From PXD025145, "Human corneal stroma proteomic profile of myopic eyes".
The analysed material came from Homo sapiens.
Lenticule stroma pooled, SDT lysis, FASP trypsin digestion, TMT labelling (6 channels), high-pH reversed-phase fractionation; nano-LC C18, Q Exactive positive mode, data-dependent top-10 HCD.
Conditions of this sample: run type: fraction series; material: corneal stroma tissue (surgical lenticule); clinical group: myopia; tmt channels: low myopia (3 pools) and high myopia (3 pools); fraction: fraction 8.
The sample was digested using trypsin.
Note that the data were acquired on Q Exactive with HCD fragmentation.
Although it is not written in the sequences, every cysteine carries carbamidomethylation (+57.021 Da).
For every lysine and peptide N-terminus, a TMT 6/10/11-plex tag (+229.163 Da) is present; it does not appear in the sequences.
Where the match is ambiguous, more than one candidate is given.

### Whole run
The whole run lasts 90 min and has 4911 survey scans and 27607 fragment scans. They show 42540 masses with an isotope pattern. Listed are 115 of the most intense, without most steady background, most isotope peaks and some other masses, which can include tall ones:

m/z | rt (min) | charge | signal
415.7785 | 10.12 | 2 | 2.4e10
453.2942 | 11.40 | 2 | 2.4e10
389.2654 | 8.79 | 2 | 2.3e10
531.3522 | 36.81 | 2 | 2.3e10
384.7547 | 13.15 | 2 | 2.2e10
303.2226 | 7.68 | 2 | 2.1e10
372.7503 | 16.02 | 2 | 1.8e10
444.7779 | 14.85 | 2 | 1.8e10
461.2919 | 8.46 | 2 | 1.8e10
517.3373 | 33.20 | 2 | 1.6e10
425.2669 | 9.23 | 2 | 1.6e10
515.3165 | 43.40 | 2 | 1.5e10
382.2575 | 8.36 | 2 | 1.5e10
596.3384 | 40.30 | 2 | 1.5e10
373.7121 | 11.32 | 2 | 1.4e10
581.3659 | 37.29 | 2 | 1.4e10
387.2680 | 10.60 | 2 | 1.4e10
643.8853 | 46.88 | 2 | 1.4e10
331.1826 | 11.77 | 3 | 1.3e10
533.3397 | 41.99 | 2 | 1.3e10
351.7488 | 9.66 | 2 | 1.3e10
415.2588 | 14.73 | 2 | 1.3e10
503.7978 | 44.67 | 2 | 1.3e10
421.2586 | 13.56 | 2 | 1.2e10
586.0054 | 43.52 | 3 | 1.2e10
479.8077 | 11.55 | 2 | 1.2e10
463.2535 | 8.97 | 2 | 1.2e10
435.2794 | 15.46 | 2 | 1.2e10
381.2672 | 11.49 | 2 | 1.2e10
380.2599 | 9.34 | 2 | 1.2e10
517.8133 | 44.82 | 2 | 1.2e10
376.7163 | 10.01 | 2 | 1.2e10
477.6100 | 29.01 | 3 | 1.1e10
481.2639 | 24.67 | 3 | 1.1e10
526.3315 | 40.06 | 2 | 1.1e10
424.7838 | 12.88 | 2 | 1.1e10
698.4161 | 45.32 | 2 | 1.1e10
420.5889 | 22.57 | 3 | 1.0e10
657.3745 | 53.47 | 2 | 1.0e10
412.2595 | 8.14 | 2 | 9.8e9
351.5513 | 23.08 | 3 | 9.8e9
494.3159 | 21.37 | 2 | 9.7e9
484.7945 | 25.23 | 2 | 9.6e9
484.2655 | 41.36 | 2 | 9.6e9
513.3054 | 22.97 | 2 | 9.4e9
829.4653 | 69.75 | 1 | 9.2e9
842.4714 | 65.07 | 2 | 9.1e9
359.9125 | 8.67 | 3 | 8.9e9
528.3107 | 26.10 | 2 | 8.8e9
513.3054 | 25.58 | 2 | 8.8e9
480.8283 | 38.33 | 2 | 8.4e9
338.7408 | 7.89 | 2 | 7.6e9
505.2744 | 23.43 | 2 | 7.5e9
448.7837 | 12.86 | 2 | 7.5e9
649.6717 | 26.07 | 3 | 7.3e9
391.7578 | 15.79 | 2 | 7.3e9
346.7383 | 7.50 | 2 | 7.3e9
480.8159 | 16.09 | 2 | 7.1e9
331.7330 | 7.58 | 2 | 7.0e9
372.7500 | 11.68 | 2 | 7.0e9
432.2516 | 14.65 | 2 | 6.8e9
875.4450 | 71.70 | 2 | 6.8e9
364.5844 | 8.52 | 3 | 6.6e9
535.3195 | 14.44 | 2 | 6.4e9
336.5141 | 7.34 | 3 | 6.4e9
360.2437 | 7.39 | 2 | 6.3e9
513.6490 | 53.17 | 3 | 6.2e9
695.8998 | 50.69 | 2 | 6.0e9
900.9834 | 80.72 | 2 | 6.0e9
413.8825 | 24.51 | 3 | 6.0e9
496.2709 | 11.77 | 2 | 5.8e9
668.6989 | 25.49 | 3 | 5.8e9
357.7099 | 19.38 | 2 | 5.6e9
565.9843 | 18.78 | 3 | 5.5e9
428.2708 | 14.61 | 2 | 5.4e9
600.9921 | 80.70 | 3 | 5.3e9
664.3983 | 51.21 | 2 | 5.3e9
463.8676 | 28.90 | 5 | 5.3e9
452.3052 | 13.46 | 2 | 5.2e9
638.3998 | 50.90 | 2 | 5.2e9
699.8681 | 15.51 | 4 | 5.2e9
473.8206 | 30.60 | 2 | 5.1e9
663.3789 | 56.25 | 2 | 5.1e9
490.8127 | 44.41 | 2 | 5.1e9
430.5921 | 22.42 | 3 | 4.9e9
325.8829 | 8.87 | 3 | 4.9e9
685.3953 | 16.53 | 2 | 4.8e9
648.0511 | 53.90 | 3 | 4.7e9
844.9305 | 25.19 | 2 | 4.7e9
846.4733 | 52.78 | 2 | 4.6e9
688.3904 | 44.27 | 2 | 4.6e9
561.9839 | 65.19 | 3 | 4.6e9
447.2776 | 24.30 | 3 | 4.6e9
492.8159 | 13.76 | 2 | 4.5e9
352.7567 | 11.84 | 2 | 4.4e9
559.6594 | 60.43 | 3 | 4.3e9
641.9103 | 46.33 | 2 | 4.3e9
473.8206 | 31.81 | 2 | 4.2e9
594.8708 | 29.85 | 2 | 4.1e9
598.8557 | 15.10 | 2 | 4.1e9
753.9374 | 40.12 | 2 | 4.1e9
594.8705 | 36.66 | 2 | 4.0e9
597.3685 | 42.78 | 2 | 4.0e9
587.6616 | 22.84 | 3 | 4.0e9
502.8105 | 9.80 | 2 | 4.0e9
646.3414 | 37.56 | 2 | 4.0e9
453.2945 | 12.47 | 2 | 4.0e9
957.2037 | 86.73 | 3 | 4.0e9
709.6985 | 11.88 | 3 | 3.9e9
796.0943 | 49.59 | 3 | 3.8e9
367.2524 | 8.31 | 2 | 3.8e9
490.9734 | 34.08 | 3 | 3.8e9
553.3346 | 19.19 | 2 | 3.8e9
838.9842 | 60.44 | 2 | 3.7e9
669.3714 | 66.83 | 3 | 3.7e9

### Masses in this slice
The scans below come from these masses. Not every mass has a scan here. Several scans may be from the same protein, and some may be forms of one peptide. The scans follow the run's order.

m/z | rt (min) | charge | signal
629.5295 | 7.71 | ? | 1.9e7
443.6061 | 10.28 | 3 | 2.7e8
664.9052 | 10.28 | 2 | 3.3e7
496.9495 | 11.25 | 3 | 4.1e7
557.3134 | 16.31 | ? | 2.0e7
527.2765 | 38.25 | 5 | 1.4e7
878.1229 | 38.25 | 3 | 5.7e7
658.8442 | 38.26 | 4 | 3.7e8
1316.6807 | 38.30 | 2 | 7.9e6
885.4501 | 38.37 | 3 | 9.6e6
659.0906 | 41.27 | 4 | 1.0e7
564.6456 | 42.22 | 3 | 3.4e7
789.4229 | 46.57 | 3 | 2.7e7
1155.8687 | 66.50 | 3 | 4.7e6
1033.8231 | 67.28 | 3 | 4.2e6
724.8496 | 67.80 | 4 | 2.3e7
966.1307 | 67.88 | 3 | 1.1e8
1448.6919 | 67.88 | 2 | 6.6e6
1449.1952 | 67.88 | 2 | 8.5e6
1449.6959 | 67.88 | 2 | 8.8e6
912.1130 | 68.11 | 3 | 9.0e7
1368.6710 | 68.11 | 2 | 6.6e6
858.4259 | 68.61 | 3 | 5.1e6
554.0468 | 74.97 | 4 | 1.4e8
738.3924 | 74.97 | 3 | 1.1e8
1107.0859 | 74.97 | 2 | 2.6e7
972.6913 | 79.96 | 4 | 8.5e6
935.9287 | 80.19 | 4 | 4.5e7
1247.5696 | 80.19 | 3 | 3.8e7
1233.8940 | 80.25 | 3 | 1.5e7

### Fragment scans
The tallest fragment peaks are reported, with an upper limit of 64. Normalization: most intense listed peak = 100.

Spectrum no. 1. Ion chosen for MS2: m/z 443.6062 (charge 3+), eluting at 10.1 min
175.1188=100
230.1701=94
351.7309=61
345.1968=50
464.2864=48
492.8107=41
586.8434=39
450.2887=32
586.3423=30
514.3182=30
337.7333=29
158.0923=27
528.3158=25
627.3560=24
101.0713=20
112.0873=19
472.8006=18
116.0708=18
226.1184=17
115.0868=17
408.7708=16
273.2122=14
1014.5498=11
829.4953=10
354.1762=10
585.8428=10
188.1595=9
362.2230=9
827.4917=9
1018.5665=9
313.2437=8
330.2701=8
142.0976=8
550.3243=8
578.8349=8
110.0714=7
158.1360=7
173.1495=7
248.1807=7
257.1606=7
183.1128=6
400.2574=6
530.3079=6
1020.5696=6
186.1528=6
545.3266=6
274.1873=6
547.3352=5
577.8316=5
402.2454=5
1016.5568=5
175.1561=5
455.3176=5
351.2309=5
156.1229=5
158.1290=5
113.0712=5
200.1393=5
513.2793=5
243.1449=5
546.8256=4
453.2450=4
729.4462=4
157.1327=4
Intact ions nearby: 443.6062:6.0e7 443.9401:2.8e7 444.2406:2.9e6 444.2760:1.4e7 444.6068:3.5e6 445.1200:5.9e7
Peak identities: 175.1188 is y1; 274.1873 is y2; 402.2454 is y3; 530.3079 is y4; 627.3560 is y5; 492.8107 is y6^2; 345.1968 is b1; 351.7309 is b2^2; 400.2574 is b3^2; 464.2864 is b4^2; 528.3158 is b5^2; 158.0923 is y1-NH3; 257.1606 is y2-NH3; 513.2793 is y4-NH3; 354.1762 is internal-PQQ; 453.2450 is internal-PQQV; 101.0713 is Q immonium; 112.0873 is R-NH3 immonium; 230.1701 is whole tag
What it could be:
- DKPQQVR [99%]

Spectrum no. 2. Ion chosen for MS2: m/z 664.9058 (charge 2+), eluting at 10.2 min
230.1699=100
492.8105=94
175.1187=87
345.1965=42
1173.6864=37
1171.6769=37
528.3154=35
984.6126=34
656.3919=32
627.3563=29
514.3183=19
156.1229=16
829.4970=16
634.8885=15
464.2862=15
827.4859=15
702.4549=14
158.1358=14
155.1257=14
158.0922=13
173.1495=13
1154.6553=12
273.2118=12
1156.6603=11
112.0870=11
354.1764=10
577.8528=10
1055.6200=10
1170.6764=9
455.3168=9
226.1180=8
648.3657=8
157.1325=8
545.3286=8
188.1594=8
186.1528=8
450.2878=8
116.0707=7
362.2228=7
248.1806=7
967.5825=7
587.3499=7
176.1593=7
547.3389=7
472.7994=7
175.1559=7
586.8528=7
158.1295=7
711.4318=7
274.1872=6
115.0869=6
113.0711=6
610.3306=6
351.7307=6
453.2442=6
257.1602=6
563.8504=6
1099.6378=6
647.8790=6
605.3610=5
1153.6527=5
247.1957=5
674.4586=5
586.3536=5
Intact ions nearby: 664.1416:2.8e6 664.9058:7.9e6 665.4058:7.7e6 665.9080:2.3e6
The same neutral mass as scan 1, at another charge and at about the same time. The peaks in common include that scan's b1, b4^2, b5^2, y1, y2, y5 and y6^2.
Peak identities: 175.1187 is y1; 274.1872 is y2; 627.3563 is y5; 984.6126 is y6; 492.8105 is y6^2; 345.1965 is b1; 702.4549 is b2; 464.2862 is b4^2; 1055.6200 is b5; 528.3154 is b5^2; 577.8528 is b6^2; 158.0922 is y1-NH3; 257.1602 is y2-NH3; 610.3306 is y5-NH3; 967.5825 is y6-NH3; 674.4586 is a2; 656.3919 is precursor-NH3^2; 226.1180 is internal-PQ; 354.1764 is internal-PQQ; 453.2442 is internal-PQQV; 455.3168 is internal-KP; 711.4318 is internal-KPQQ; 112.0870 is R-NH3 immonium; 230.1699 is whole tag
What it could be:
- DKPQQVR [90%]

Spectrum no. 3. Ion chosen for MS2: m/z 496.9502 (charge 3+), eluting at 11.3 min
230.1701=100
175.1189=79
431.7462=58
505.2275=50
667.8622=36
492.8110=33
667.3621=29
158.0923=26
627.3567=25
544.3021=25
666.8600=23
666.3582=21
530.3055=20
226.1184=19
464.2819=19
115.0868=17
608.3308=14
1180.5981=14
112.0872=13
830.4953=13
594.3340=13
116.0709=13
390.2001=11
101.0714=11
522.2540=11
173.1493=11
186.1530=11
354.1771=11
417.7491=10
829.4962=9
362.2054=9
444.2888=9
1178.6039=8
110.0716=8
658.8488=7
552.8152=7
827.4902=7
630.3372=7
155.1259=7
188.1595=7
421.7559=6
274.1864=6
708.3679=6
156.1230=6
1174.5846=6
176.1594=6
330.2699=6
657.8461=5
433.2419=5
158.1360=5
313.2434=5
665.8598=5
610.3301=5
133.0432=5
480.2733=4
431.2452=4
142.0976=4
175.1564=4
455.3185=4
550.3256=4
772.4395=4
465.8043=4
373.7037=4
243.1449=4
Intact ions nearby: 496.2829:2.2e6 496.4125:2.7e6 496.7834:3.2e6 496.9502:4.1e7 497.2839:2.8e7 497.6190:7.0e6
Relative to scan 2, this peptide measures about 160.03 Da heavier. Shared peaks include scan 2's y1, y2, y5 and y6^2. Moved by the same mass, divided by the ion's charge: that scan's b1 to 505.2275 (b2 here), b4^2 to 544.3021 (b5^2 here), b5^2 to 608.3308 (b6^2 here).
Peak identities: 175.1189 is y1; 274.1864 is y2; 530.3055 is y4; 627.3567 is y5; 492.8110 is y6^2; 550.3256 is y7^2; 390.2001 is b1; 505.2275 is b2; 431.7462 is b3^2; 480.2733 is b4^2; 544.3021 is b5^2; 608.3308 is b6^2; 158.0923 is y1-NH3; 610.3301 is y5-NH3; 362.2054 is a1; 354.1771 is internal-PQQ; 101.0714 is Q immonium; 112.0872 is R-NH3 immonium; 133.0432 is C(cam) immonium; 230.1701 is whole tag
What it could be:
- CDKPQQVR [99%]

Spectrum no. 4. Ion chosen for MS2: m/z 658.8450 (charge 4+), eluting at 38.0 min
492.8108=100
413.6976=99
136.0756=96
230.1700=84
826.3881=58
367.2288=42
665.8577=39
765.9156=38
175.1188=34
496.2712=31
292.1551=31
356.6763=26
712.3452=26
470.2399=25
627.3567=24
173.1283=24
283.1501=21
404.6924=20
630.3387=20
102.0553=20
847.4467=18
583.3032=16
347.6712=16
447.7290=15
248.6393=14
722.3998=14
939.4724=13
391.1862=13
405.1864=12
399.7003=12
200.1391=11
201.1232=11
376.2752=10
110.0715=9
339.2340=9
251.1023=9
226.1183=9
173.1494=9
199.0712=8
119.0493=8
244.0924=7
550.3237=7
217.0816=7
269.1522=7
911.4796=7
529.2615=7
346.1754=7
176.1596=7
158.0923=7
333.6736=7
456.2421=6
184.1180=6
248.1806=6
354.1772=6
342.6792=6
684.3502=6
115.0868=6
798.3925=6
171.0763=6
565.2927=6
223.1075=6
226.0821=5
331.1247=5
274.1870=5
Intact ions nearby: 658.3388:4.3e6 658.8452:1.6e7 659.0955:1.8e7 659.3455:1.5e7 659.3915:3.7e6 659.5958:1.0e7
Compared with scan 3, the neutral mass is about 1143.52 Da heavier. Recurring here: that scan's y1, y2, y5, y6^2 and y7^2.
Peak identities: 175.1188 is y1; 274.1870 is y2; 627.3567 is y5; 492.8108 is y6^2; 550.3237 is y7^2; 630.3387 is y8^2; 665.8577 is y9^2; 722.3998 is y10^2; 765.9156 is y11^2; 847.4467 is y12^2; 367.2288 is b1; 184.1180 is b1^2; 496.2712 is b2; 248.6393 is b2^2; 583.3032 is b3; 292.1551 is b3^2; 712.3452 is b4; 356.6763 is b4^2; 826.3881 is b5; 413.6976 is b5^2; 939.4724 is b6; 470.2399 is b6^2; 158.0923 is y1-NH3; 283.1501 is b3-H2O^2; 347.6712 is b4-H2O^2; 404.6924 is b5-H2O^2; 405.1864 is b5-NH3^2; 339.2340 is a1; 684.3502 is a4; 798.3925 is a5; 911.4796 is a6; 173.1283 is internal-SI-CO; 199.0712 is internal-ES-H2O; 201.1232 is internal-SI; 217.0816 is internal-ES; 223.1075 is internal-YS-CO; 226.0821 is internal-EN-H2O; 226.1183 is internal-PQ; 244.0924 is internal-EN; 251.1023 is internal-YS; 331.1247 is internal-SEN; 354.1772 is internal-PQQ; 102.0553 is E immonium; 110.0715 is H immonium; 136.0756 is Y immonium; 230.1700 is whole tag
What it could be:
- HESENLYSIACDKPQQVR [99%]

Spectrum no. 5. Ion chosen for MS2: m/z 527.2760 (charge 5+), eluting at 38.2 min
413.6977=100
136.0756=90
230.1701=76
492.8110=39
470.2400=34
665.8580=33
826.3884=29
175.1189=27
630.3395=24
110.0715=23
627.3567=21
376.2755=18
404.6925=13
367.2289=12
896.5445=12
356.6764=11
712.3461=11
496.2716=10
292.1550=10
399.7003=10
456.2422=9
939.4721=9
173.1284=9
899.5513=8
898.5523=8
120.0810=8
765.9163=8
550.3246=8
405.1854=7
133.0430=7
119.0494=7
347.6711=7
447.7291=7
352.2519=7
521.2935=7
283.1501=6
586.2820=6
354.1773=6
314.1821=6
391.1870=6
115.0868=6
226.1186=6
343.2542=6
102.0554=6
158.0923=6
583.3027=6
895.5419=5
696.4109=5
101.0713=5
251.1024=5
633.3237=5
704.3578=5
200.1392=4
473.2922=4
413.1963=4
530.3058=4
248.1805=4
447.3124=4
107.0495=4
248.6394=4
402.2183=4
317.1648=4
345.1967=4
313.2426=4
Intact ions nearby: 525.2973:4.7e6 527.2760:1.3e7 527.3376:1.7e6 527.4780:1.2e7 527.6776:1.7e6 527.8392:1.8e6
The same neutral mass as scan 4, at another charge and at about the same time. The peaks in common include scan 4's b6^2, y1, y5, y6^2, y7^2, y8^2, y9^2 and y11^2.
Peak identities: 175.1189 is y1; 530.3058 is y4; 627.3567 is y5; 314.1821 is y5^2; 492.8110 is y6^2; 550.3246 is y7^2; 630.3395 is y8^2; 665.8580 is y9^2; 765.9163 is y11^2; 367.2289 is b1; 496.2716 is b2; 248.6394 is b2^2; 583.3027 is b3; 292.1550 is b3^2; 712.3461 is b4; 356.6764 is b4^2; 826.3884 is b5; 413.6977 is b5^2; 939.4721 is b6; 470.2400 is b6^2; 158.0923 is y1-NH3; 283.1501 is b3-H2O^2; 347.6711 is b4-H2O^2; 404.6925 is b5-H2O^2; 405.1854 is b5-NH3^2; 586.2820 is b8-H2O^2; 226.1186 is internal-PQ; 251.1024 is internal-YS; 354.1773 is internal-PQQ; 473.2922 is internal-DK; 633.3237 is internal-CDK; 704.3578 is internal-ACDK; 101.0713 is Q immonium; 102.0554 is E immonium; 110.0715 is H immonium; 133.0430 is C(cam) immonium; 136.0756 is Y immonium; 230.1701 is whole tag
What it could be:
- HESENLYSIACDKPQQVR [99%]

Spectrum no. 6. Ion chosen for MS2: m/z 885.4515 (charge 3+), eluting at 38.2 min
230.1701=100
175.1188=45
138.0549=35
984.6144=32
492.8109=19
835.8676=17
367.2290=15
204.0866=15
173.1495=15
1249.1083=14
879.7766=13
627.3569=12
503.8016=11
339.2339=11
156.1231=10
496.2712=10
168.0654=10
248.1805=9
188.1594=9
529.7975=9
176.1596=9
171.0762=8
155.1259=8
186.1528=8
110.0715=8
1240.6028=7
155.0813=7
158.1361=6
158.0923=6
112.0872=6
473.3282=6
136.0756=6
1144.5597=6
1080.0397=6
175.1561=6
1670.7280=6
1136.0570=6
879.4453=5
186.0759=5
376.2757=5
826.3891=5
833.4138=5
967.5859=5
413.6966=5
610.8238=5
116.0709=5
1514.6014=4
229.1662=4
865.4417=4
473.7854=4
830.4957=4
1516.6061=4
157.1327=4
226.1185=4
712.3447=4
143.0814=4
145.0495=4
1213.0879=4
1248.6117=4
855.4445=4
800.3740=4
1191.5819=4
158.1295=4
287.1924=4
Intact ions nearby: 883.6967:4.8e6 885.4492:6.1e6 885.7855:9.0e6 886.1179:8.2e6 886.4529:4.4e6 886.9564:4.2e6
Peak identities: 175.1188 is y1; 627.3569 is y5; 984.6144 is y6; 492.8109 is y6^2; 1080.0397 is y16^2; 1144.5597 is y17^2; 367.2290 is b1; 496.2712 is b2; 712.3447 is b4; 826.3891 is b5; 413.6966 is b5^2; 1670.7280 is b12; 835.8676 is b12^2; 158.0923 is y1-NH3; 967.5859 is y6-NH3; 1136.0570 is y17-NH3^2; 339.2339 is a1; 879.4453 is precursor-H2O^3; 879.7766 is precursor-NH3^3; 110.0715 is H immonium; 112.0872 is R-NH3 immonium; 136.0756 is Y immonium; 230.1701 is whole tag
What it could be:
- HESENLYSIACDKPQQVR plus a sodium ion in place of a proton (+21.982 Da), site not determined [40%]

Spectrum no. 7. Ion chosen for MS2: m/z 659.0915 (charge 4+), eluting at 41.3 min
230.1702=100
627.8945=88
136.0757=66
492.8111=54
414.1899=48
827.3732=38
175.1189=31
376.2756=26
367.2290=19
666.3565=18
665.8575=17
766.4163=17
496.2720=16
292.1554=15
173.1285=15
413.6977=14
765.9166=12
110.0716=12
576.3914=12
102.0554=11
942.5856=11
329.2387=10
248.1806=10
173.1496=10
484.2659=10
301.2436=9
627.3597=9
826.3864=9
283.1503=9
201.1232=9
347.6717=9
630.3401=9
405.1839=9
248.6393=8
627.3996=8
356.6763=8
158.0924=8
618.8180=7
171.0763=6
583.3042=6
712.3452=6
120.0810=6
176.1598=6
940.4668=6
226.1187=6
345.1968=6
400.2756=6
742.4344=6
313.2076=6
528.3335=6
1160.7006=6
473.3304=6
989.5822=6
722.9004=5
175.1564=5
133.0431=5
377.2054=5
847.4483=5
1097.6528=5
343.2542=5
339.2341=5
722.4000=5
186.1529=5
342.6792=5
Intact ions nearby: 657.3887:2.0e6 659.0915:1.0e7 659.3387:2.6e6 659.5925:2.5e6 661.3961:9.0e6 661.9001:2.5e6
Against scan 4, the neutral mass is about 0.99 Da heavier. Recurring here: that scan's y1, y5, y6^2, y8^2, y9^2, y10^2, y11^2 and y12^2. Shifted by that mass, divided by the ion's charge: scan 4's b5 to 827.3732, b5^2 to 414.1899.
Peak identities: 175.1189 is y1; 627.3597 is y5; 492.8111 is y6^2; 630.3401 is y8^2; 665.8575 is y9^2; 722.4000 is y10^2; 765.9166 is y11^2; 847.4483 is y12^2; 367.2290 is b1; 496.2720 is b2; 248.6393 is b2^2; 583.3042 is b3; 292.1554 is b3^2; 712.3452 is b4; 356.6763 is b4^2; 827.3732 is b5; 414.1899 is b5^2; 158.0924 is y1-NH3; 283.1503 is b3-H2O^2; 347.6717 is b4-H2O^2; 405.1839 is b5-H2O^2; 339.2341 is a1; 173.1285 is internal-SI-CO; 201.1232 is internal-SI; 226.1187 is internal-PQ; 102.0554 is E immonium; 110.0716 is H immonium; 133.0431 is C(cam) immonium; 136.0757 is Y immonium; 230.1702 is whole tag; 666.3565 is y9^2 iso1; 722.9004 is y10^2 iso1; 766.4163 is y11^2 iso1
What it could be:
- HESEN(+0.98)LYSIACDKPQQVR [98%]

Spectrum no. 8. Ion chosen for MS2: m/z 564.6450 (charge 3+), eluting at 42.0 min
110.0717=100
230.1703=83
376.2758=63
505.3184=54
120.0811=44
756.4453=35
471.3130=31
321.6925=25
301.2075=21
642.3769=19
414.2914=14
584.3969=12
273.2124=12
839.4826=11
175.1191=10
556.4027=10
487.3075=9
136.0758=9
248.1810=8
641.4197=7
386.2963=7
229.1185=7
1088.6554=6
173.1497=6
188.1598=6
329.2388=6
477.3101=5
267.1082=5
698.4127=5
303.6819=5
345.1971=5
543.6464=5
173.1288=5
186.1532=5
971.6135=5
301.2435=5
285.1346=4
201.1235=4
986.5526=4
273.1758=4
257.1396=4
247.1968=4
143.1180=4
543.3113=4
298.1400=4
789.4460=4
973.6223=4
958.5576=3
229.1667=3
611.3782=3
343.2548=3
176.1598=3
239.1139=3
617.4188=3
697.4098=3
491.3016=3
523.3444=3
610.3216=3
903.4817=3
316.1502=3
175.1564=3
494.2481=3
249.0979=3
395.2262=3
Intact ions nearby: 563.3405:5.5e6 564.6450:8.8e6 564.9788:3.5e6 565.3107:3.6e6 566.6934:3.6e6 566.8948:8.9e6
Peak identities: 376.2758 is y1; 505.3184 is y2; 642.3769 is y3; 321.6925 is y3^2; 789.4460 is y4; 395.2262 is y4^2; 301.2075 is b1; 414.2914 is b2; 471.3130 is b3; 584.3969 is b4; 641.4197 is b5; 756.4453 is b6; 903.4817 is b7; 487.3075 is y2-H2O; 839.4826 is b7-CH4SO; 986.5526 is b8-CH4SO; 273.2124 is a1; 386.2963 is a2; 556.4027 is a4; 543.3113 is precursor-CH4SO^3; 239.1139 is internal-HE-CO; 249.0979 is internal-HE-H2O; 257.1396 is internal-FH-CO; 267.1082 is internal-HE; 285.1346 is internal-FH; 110.0717 is H immonium; 120.0811 is F immonium; 230.1703 is whole tag; 543.6464 is precursor-CH4SO^3 iso1
What it could be:
- AIGIGDM(+15.99)FHEK [99%]

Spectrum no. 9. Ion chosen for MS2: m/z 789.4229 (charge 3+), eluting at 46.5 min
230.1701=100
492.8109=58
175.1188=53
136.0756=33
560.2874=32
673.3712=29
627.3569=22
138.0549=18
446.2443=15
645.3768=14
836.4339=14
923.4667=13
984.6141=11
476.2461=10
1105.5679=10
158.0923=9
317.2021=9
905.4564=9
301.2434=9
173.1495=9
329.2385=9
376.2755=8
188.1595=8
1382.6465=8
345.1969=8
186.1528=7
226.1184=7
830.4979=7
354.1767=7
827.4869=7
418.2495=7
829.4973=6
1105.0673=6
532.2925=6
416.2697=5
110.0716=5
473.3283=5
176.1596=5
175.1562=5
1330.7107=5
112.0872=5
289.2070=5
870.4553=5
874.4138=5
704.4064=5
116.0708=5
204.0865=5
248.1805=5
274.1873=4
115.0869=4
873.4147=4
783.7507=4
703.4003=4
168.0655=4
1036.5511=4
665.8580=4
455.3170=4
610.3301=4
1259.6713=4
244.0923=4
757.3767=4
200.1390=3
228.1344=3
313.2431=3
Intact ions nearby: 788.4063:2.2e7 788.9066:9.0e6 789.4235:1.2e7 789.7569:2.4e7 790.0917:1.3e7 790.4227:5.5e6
Compared with scan 5, this peptide measures about 266.10 Da lighter. Shared peaks include that scan's y1, y5, y6^2 and y9^2. Moved by the same mass: that scan's b3 to 317.2021 (b1 here), b4 to 446.2443 (b2 here), b5 to 560.2874 (b3 here), b6 to 673.3712 (b4 here).
Peak identities: 175.1188 is y1; 274.1873 is y2; 627.3569 is y5; 984.6141 is y6; 492.8109 is y6^2; 1259.6713 is y8; 1330.7107 is y9; 665.8580 is y9^2; 317.2021 is b1; 446.2443 is b2; 560.2874 is b3; 673.3712 is b4; 836.4339 is b5; 923.4667 is b6; 1036.5511 is b7; 1382.6465 is b10; 870.4553 is b11^2; 158.0923 is y1-NH3; 610.3301 is y5-NH3; 905.4564 is b6-H2O; 289.2070 is a1; 418.2495 is a2; 532.2925 is a3; 645.3768 is a4; 783.7507 is precursor-NH3^3; 200.1390 is internal-NL-CO; 226.1184 is internal-PQ; 228.1344 is internal-NL; 244.0923 is internal-EN; 354.1767 is internal-PQQ; 455.3170 is internal-KP; 112.0872 is R-NH3 immonium; 136.0756 is Y immonium; 230.1701 is whole tag
What it could be:
- SENLYSIACDKPQQVR [99%]

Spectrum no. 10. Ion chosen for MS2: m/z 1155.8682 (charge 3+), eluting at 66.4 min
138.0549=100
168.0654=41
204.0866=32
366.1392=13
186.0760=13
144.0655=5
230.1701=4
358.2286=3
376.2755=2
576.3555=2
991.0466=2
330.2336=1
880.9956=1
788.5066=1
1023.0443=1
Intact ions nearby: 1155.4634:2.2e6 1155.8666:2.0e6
Peak identities: none made
What it could be: none found

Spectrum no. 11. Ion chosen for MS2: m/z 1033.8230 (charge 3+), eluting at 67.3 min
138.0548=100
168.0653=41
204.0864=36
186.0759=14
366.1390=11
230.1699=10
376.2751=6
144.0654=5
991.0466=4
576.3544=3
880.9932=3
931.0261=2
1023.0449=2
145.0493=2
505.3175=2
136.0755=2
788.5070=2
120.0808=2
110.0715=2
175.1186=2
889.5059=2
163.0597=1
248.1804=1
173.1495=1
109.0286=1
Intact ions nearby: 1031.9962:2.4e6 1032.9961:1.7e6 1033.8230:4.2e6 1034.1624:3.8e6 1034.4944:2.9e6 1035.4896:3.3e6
Peak identities: none made
What it could be: unknown

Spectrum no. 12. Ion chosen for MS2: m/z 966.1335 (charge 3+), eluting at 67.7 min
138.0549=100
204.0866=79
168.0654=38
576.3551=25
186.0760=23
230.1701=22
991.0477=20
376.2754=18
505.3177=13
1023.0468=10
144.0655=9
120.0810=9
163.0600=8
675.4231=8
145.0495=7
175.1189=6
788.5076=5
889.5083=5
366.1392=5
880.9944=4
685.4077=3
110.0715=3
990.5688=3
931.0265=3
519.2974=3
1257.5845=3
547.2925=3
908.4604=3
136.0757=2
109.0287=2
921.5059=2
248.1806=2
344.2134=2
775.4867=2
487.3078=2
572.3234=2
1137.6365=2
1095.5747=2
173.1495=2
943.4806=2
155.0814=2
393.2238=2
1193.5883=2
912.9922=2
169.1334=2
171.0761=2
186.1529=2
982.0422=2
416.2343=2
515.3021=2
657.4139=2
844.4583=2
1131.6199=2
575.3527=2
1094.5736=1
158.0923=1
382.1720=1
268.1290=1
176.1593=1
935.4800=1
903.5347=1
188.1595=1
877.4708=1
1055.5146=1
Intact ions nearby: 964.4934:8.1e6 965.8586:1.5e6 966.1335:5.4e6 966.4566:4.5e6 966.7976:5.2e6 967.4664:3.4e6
Peak identities: 376.2754 is y1; 505.3177 is y2; 576.3551 is y3; 675.4231 is y4; 788.5076 is y5; 903.5347 is y6; 990.5688 is y7; 1137.6365 is y8; 344.2134 is b1; 487.3078 is y2-H2O; 657.4139 is y4-H2O; 138.0549 is HexNAc fragment oxonium; 144.0655 is HexNAc fragment oxonium; 168.0654 is HexNAc-2H2O oxonium; 186.0760 is HexNAc-H2O oxonium; 204.0866 is HexNAc oxonium; 366.1392 is HexHexNAc oxonium; 921.5059 is Y0^2; 1023.0468 is Y1^2; 120.0810 is F immonium; 230.1701 is whole tag
What it could be:
- N(+1054.37)M(+15.99)TLFSDLVAEK [90%]

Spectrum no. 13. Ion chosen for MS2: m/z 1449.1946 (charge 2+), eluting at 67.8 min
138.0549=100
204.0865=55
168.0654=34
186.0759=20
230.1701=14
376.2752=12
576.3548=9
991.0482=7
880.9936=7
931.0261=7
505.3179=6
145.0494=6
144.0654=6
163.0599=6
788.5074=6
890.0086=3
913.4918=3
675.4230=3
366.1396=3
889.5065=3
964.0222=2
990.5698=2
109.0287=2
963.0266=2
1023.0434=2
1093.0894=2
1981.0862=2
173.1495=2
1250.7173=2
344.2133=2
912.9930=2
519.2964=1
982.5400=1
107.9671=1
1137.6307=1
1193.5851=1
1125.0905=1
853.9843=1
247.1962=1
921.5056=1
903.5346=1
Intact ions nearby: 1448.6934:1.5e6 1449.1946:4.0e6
Peak identities: 376.2752 is y1; 505.3179 is y2; 576.3548 is y3; 675.4230 is y4; 788.5074 is y5; 903.5346 is y6; 990.5698 is y7; 1137.6307 is y8; 1250.7173 is y9; 344.2133 is b1; 138.0549 is HexNAc fragment oxonium; 144.0654 is HexNAc fragment oxonium; 168.0654 is HexNAc-2H2O oxonium; 186.0759 is HexNAc-H2O oxonium; 204.0865 is HexNAc oxonium; 366.1396 is HexHexNAc oxonium; 921.5056 is Y0^2; 1023.0434 is Y1^2; 230.1701 is whole tag
What it could be:
- N(+1054.37)M(+15.99)TLFSDLVAEK picked at isotope +1 [90%]

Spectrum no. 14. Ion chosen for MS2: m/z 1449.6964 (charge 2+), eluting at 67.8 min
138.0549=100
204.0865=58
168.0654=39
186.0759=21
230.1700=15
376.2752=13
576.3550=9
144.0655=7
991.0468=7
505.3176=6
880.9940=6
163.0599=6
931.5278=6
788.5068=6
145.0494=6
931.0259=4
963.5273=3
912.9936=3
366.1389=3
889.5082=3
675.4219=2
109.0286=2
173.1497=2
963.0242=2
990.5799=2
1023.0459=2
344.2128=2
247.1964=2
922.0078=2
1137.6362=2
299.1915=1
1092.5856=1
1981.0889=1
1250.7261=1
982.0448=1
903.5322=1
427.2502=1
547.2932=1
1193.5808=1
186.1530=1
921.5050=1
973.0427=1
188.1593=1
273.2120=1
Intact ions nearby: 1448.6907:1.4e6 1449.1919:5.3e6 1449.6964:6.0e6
Peak identities: 376.2752 is y1; 505.3176 is y2; 576.3550 is y3; 675.4219 is y4; 788.5068 is y5; 903.5322 is y6; 1137.6362 is y8; 1250.7261 is y9; 344.2128 is b1; 427.2502 is b2-CH4SO; 138.0549 is HexNAc fragment oxonium; 144.0655 is HexNAc fragment oxonium; 168.0654 is HexNAc-2H2O oxonium; 186.0759 is HexNAc-H2O oxonium; 204.0865 is HexNAc oxonium; 366.1389 is HexHexNAc oxonium; 921.5050 is Y0^2; 1023.0459 is Y1^2; 230.1700 is whole tag; 922.0078 is Y0^2 iso1
What it could be:
- N(+1054.37)M(+15.99)TLFSDLVAEK picked at isotope +2 [90%]

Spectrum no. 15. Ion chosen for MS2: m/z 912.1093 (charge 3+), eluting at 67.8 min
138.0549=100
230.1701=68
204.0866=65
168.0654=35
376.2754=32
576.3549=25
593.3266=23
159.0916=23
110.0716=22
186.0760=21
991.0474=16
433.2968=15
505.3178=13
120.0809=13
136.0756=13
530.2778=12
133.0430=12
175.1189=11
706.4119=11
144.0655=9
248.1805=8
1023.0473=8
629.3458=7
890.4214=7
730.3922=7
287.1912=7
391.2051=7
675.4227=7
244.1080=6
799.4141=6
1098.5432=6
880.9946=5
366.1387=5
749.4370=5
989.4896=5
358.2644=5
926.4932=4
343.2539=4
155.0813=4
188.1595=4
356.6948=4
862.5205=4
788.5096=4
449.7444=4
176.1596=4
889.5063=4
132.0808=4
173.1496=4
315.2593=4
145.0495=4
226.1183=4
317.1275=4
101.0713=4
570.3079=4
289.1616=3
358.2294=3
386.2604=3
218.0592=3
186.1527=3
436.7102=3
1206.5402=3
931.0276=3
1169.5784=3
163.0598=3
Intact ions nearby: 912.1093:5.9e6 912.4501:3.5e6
Peak identities: none made
What it could be: not identified

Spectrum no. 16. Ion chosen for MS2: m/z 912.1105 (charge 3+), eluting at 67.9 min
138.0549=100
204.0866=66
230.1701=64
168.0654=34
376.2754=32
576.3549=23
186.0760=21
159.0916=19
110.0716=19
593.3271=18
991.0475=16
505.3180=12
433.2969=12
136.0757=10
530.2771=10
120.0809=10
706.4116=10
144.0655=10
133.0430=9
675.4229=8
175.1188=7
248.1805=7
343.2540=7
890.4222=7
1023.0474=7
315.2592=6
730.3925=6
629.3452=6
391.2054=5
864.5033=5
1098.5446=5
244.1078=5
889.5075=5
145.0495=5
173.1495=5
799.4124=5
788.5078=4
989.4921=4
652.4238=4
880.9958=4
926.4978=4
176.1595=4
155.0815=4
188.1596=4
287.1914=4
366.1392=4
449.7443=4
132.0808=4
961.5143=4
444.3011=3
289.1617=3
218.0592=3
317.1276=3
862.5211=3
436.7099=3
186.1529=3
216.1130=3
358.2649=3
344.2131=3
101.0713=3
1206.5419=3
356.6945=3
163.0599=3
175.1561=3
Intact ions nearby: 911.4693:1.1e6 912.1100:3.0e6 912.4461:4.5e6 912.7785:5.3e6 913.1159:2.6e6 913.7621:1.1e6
Peak identities: none made
What it could be: unassigned

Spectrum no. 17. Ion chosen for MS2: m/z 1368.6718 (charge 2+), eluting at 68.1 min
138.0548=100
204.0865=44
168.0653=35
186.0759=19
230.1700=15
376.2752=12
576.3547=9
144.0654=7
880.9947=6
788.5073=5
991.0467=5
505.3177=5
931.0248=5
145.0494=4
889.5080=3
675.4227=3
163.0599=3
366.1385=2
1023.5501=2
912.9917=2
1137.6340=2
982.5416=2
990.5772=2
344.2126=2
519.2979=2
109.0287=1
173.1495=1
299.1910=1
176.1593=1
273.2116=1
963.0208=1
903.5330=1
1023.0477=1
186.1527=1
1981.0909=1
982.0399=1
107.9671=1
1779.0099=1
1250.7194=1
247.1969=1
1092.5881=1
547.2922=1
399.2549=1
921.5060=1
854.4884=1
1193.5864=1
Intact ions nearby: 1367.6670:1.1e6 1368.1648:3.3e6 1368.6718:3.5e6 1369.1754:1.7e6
Peak identities: 376.2752 is y1; 505.3177 is y2; 576.3547 is y3; 675.4227 is y4; 788.5073 is y5; 903.5330 is y6; 1137.6340 is y8; 1250.7194 is y9; 344.2126 is b1; 138.0548 is HexNAc fragment oxonium; 144.0654 is HexNAc fragment oxonium; 168.0653 is HexNAc-2H2O oxonium; 186.0759 is HexNAc-H2O oxonium; 204.0865 is HexNAc oxonium; 366.1385 is HexHexNAc oxonium; 921.5060 is Y0^2; 1023.0477 is Y1^2; 230.1700 is whole tag; 1023.5501 is Y1^2 iso1
What it could be:
- N(+892.32)M(+15.99)TLFSDLVAEK picked at isotope +2 [90%]

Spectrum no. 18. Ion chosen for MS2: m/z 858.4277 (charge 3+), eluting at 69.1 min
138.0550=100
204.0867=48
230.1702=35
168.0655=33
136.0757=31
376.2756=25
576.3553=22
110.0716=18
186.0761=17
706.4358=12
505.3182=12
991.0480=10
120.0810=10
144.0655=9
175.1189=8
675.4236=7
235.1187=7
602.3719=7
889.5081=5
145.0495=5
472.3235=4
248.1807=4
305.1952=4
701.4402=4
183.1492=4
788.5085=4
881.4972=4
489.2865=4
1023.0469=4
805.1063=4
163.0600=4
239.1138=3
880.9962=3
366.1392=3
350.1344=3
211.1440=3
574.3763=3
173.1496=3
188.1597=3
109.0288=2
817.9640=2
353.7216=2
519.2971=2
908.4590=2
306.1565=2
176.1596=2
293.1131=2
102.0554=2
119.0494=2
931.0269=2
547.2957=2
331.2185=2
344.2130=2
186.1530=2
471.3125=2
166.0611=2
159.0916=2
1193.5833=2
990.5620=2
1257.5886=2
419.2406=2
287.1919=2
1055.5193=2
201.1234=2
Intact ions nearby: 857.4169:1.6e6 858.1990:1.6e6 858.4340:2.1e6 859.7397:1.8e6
Peak identities: none made
What it could be: unassigned

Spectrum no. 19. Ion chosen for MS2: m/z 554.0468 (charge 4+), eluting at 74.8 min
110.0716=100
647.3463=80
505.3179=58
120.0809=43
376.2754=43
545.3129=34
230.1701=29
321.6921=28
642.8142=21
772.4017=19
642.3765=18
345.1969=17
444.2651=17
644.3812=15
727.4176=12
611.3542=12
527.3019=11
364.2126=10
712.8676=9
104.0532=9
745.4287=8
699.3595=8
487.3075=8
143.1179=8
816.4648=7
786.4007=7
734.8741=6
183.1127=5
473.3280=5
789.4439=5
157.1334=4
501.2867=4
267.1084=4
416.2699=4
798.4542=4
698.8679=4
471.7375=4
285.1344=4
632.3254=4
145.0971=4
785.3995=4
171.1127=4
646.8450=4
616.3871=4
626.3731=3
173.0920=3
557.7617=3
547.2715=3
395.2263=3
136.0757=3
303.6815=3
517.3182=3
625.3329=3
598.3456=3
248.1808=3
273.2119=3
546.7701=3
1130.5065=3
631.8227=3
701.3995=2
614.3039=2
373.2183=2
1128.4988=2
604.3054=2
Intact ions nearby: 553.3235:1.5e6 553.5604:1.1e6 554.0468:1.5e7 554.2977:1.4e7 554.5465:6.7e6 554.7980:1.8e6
Relative to scan 8, the neutral mass is about 521.24 Da heavier. The peaks in common include that scan's y1, y2, y3, y3^2, y4 and y4^2.
Peak identities: 376.2754 is y1; 505.3179 is y2; 642.3765 is y3; 321.6921 is y3^2; 789.4439 is y4; 395.2263 is y4^2; 557.7617 is y7^2; 614.3039 is y8^2; 642.8142 is y9^2; 699.3595 is y10^2; 734.8741 is y11^2; 785.3995 is y12^2; 345.1969 is b1; 444.2651 is b2; 545.3129 is b3; 644.3812 is b4; 745.4287 is b5; 816.4648 is b6; 487.3075 is y2-H2O; 527.3019 is b3-H2O; 626.3731 is b4-H2O; 727.4176 is b5-H2O; 798.4542 is b6-H2O; 416.2699 is a2; 517.3182 is a3; 616.3871 is a4; 143.1179 is internal-IG-CO; 145.0971 is internal-TA-CO; 171.1127 is internal-IG; 173.0920 is internal-TA; 267.1084 is internal-HE; 285.1344 is internal-FH; 104.0532 is M immonium; 110.0716 is H immonium; 120.0809 is F immonium; 230.1701 is whole tag
What it could be:
- DVTVTAIGIGDMFHEK with a sodium ion in place of a proton (+21.982 Da); the site is not settled [90%]

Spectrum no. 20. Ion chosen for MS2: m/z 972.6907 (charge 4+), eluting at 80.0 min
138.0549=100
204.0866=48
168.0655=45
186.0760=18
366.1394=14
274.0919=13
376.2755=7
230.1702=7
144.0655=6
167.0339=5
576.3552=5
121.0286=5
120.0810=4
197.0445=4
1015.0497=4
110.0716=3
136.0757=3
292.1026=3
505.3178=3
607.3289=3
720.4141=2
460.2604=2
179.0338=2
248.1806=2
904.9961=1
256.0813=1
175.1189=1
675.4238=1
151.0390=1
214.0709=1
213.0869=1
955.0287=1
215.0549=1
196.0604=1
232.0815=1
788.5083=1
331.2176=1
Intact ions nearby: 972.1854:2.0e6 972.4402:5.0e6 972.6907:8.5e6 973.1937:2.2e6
Peak identities: none made
What it could be: unknown

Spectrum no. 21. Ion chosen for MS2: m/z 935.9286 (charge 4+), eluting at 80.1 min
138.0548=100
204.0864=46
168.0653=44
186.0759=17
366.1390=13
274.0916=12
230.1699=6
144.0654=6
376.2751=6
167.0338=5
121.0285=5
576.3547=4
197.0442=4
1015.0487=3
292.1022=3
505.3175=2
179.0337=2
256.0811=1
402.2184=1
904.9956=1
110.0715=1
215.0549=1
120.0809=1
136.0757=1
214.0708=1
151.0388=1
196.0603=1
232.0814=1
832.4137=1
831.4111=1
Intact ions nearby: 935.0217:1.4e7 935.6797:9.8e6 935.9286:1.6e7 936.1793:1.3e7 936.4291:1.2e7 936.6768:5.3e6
Peak identities: none made
What it could be: unidentified

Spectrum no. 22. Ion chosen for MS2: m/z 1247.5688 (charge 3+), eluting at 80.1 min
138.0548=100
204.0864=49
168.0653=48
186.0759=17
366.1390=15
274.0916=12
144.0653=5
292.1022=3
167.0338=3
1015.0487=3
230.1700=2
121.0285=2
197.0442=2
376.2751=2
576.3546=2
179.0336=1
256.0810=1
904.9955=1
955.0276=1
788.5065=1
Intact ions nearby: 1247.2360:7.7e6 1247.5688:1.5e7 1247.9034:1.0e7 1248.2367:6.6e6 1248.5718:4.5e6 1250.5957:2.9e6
Peak identities: none made
What it could be: unassigned

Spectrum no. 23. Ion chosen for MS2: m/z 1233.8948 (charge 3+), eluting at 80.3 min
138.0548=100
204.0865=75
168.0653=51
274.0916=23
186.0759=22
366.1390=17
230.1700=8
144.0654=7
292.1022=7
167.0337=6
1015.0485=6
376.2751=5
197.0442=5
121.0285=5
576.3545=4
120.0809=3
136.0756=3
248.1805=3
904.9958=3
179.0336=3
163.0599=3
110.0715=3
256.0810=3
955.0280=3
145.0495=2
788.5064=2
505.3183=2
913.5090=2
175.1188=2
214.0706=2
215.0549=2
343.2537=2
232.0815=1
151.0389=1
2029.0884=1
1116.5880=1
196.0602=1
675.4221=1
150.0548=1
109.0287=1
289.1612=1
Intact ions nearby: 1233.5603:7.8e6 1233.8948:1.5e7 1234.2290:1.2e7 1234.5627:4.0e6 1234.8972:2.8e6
Peak identities: 376.2751 is y1; 505.3183 is y2; 576.3545 is y3; 675.4221 is y4; 788.5064 is y5; 138.0548 is HexNAc fragment oxonium; 144.0654 is HexNAc fragment oxonium; 168.0653 is HexNAc-2H2O oxonium; 186.0759 is HexNAc-H2O oxonium; 204.0865 is HexNAc oxonium; 274.0916 is NeuAc-H2O oxonium; 292.1022 is NeuAc oxonium; 366.1390 is HexHexNAc oxonium; 913.5090 is Y0^2; 1015.0485 is Y1^2; 1116.5880 is Y2^2; 2029.0884 is Y1; 120.0809 is F immonium; 230.1700 is whole tag
What it could be:
- N(+1872.65)MTLFSDLVAEK picked at isotope +1 [90%]

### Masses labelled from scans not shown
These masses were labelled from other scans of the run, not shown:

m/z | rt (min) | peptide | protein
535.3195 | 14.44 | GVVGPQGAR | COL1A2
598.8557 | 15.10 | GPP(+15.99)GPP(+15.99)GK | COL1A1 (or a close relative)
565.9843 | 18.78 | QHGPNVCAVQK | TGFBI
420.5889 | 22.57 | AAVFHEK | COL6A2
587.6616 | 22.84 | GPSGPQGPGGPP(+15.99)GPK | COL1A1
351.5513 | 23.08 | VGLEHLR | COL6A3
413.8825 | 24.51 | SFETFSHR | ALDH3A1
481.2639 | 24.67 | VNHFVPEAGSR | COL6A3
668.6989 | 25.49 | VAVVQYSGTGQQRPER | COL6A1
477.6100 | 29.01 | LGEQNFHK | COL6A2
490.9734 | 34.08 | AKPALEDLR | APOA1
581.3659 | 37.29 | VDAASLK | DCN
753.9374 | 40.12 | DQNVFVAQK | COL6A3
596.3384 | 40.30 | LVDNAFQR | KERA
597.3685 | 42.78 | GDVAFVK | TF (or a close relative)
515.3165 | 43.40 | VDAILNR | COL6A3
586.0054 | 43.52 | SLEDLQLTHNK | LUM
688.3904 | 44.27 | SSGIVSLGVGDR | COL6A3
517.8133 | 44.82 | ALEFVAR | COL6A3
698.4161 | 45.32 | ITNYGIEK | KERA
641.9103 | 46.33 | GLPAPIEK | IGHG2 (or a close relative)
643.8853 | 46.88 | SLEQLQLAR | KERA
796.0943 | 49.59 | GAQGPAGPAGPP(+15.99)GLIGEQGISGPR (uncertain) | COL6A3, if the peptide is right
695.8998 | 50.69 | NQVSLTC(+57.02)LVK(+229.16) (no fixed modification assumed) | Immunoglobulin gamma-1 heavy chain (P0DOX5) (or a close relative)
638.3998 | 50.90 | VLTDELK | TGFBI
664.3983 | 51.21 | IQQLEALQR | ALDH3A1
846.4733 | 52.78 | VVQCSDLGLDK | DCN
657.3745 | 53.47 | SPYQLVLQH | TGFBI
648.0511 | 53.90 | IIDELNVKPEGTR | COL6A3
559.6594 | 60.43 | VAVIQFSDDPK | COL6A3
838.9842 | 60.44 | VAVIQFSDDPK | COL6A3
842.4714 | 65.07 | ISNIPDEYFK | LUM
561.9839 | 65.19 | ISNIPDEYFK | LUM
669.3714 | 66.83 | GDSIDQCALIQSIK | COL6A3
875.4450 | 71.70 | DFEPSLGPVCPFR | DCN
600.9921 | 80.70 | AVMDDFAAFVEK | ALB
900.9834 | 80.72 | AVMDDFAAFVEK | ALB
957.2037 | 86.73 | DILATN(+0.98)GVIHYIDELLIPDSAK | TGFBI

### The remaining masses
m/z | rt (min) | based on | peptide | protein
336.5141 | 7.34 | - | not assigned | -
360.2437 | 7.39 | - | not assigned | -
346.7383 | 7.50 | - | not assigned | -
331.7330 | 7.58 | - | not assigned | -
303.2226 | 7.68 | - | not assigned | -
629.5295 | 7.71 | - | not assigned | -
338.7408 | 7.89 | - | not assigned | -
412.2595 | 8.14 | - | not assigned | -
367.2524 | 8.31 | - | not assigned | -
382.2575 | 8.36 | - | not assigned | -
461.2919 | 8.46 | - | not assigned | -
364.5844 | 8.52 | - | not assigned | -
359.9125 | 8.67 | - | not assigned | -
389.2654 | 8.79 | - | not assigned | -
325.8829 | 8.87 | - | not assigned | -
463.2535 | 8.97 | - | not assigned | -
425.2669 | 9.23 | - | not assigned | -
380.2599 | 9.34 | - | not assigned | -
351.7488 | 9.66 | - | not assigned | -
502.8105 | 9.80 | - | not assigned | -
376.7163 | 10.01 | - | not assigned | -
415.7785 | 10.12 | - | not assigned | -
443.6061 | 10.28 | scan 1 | DKPQQVR | COL6A2
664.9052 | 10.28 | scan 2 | DKPQQVR | COL6A2
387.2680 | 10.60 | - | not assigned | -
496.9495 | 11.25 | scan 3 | CDKPQQVR | COL6A2
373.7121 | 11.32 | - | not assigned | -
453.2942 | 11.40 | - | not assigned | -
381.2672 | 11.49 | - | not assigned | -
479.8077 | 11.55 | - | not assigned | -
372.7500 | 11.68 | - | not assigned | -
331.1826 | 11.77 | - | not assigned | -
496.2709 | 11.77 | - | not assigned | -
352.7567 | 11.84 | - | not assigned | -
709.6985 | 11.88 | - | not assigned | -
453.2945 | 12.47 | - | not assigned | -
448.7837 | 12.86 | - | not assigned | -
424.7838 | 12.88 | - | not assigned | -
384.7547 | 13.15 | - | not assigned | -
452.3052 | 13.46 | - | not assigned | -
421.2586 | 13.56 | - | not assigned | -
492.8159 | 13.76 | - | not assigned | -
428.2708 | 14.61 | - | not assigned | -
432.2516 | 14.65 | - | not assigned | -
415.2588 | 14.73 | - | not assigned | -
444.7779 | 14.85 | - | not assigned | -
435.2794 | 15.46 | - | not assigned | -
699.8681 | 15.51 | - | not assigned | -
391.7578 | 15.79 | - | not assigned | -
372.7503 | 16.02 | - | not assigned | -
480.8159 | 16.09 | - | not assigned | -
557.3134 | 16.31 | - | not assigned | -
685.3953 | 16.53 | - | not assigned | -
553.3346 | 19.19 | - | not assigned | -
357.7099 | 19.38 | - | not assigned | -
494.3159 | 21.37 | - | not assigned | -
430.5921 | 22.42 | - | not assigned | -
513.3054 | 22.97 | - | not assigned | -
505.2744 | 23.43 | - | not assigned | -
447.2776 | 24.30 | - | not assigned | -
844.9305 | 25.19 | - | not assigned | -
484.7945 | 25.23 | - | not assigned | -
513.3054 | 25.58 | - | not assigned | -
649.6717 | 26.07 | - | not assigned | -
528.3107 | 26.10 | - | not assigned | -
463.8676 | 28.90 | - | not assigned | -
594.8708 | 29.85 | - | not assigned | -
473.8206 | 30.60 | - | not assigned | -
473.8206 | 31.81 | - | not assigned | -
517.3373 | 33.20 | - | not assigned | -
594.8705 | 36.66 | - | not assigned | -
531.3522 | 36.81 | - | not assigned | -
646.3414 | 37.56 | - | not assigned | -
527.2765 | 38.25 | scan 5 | HESENLYSIACDKPQQVR | COL6A2
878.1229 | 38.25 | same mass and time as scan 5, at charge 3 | HESENLYSIACDKPQQVR | COL6A2
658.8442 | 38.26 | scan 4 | HESENLYSIACDKPQQVR | COL6A2
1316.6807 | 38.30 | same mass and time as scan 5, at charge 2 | HESENLYSIACDKPQQVR | COL6A2
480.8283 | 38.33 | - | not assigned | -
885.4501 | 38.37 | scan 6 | HESENLYSIACDKPQQVR, carrying a sodium ion in place of a proton (+21.982 Da) at an undetermined site (only a guess) | COL6A2, if the peptide is right
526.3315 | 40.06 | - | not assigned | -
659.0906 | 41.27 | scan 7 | HESEN(+0.98)LYSIACDKPQQVR | COL6A2
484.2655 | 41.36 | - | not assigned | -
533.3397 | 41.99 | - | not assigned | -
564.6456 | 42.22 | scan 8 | AIGIGDM(+15.99)FHEK | COL6A2
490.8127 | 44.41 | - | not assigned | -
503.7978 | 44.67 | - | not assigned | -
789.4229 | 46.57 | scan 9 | SENLYSIACDKPQQVR | COL6A2
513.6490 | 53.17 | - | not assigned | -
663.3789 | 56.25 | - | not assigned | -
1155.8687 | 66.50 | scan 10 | not assigned | -
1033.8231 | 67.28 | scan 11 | not assigned | -
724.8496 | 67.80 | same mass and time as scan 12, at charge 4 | N(+1054.37)M(+15.99)TLFSDLVAEK | COL6A2
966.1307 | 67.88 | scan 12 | N(+1054.37)M(+15.99)TLFSDLVAEK | COL6A2
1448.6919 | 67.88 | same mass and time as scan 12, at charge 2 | N(+1054.37)M(+15.99)TLFSDLVAEK | COL6A2
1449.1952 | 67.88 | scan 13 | N(+1054.37)M(+15.99)TLFSDLVAEK picked at isotope +1 | COL6A2
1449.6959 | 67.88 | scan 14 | N(+1054.37)M(+15.99)TLFSDLVAEK picked at isotope +2 | COL6A2
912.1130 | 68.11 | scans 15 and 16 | not assigned | -
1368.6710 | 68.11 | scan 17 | N(+892.32)M(+15.99)TLFSDLVAEK picked at isotope +2 | COL6A2
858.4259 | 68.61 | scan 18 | not assigned | -
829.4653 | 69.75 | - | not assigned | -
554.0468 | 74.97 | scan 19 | DVTVTAIGIGDMFHEK and a sodium ion in place of a proton (+21.982 Da), position not fixed by the fragments | COL6A2
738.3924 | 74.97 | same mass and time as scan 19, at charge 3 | DVTVTAIGIGDMFHEK and a sodium ion in place of a proton (+21.982 Da), position not fixed by the fragments | COL6A2
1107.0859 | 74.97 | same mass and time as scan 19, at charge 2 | DVTVTAIGIGDMFHEK with a sodium ion in place of a proton (+21.982 Da) (unlocalised) | COL6A2
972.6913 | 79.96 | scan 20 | not assigned | -
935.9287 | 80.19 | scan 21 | not assigned | -
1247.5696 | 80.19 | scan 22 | not assigned | -
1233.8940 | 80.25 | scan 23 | N(+1872.65)MTLFSDLVAEK picked at isotope +1 | COL6A2

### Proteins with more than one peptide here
- Scans 1, 2, 3, 4, 5, 7, 8, 9, 12, 13, 14, 17, 19 and 23: 7 peptides of Collagen alpha-2(VI) chain (COL6A2, P12110). These scans cover residues 751-796 of its 1019 residues. Scan 6 may belong here too.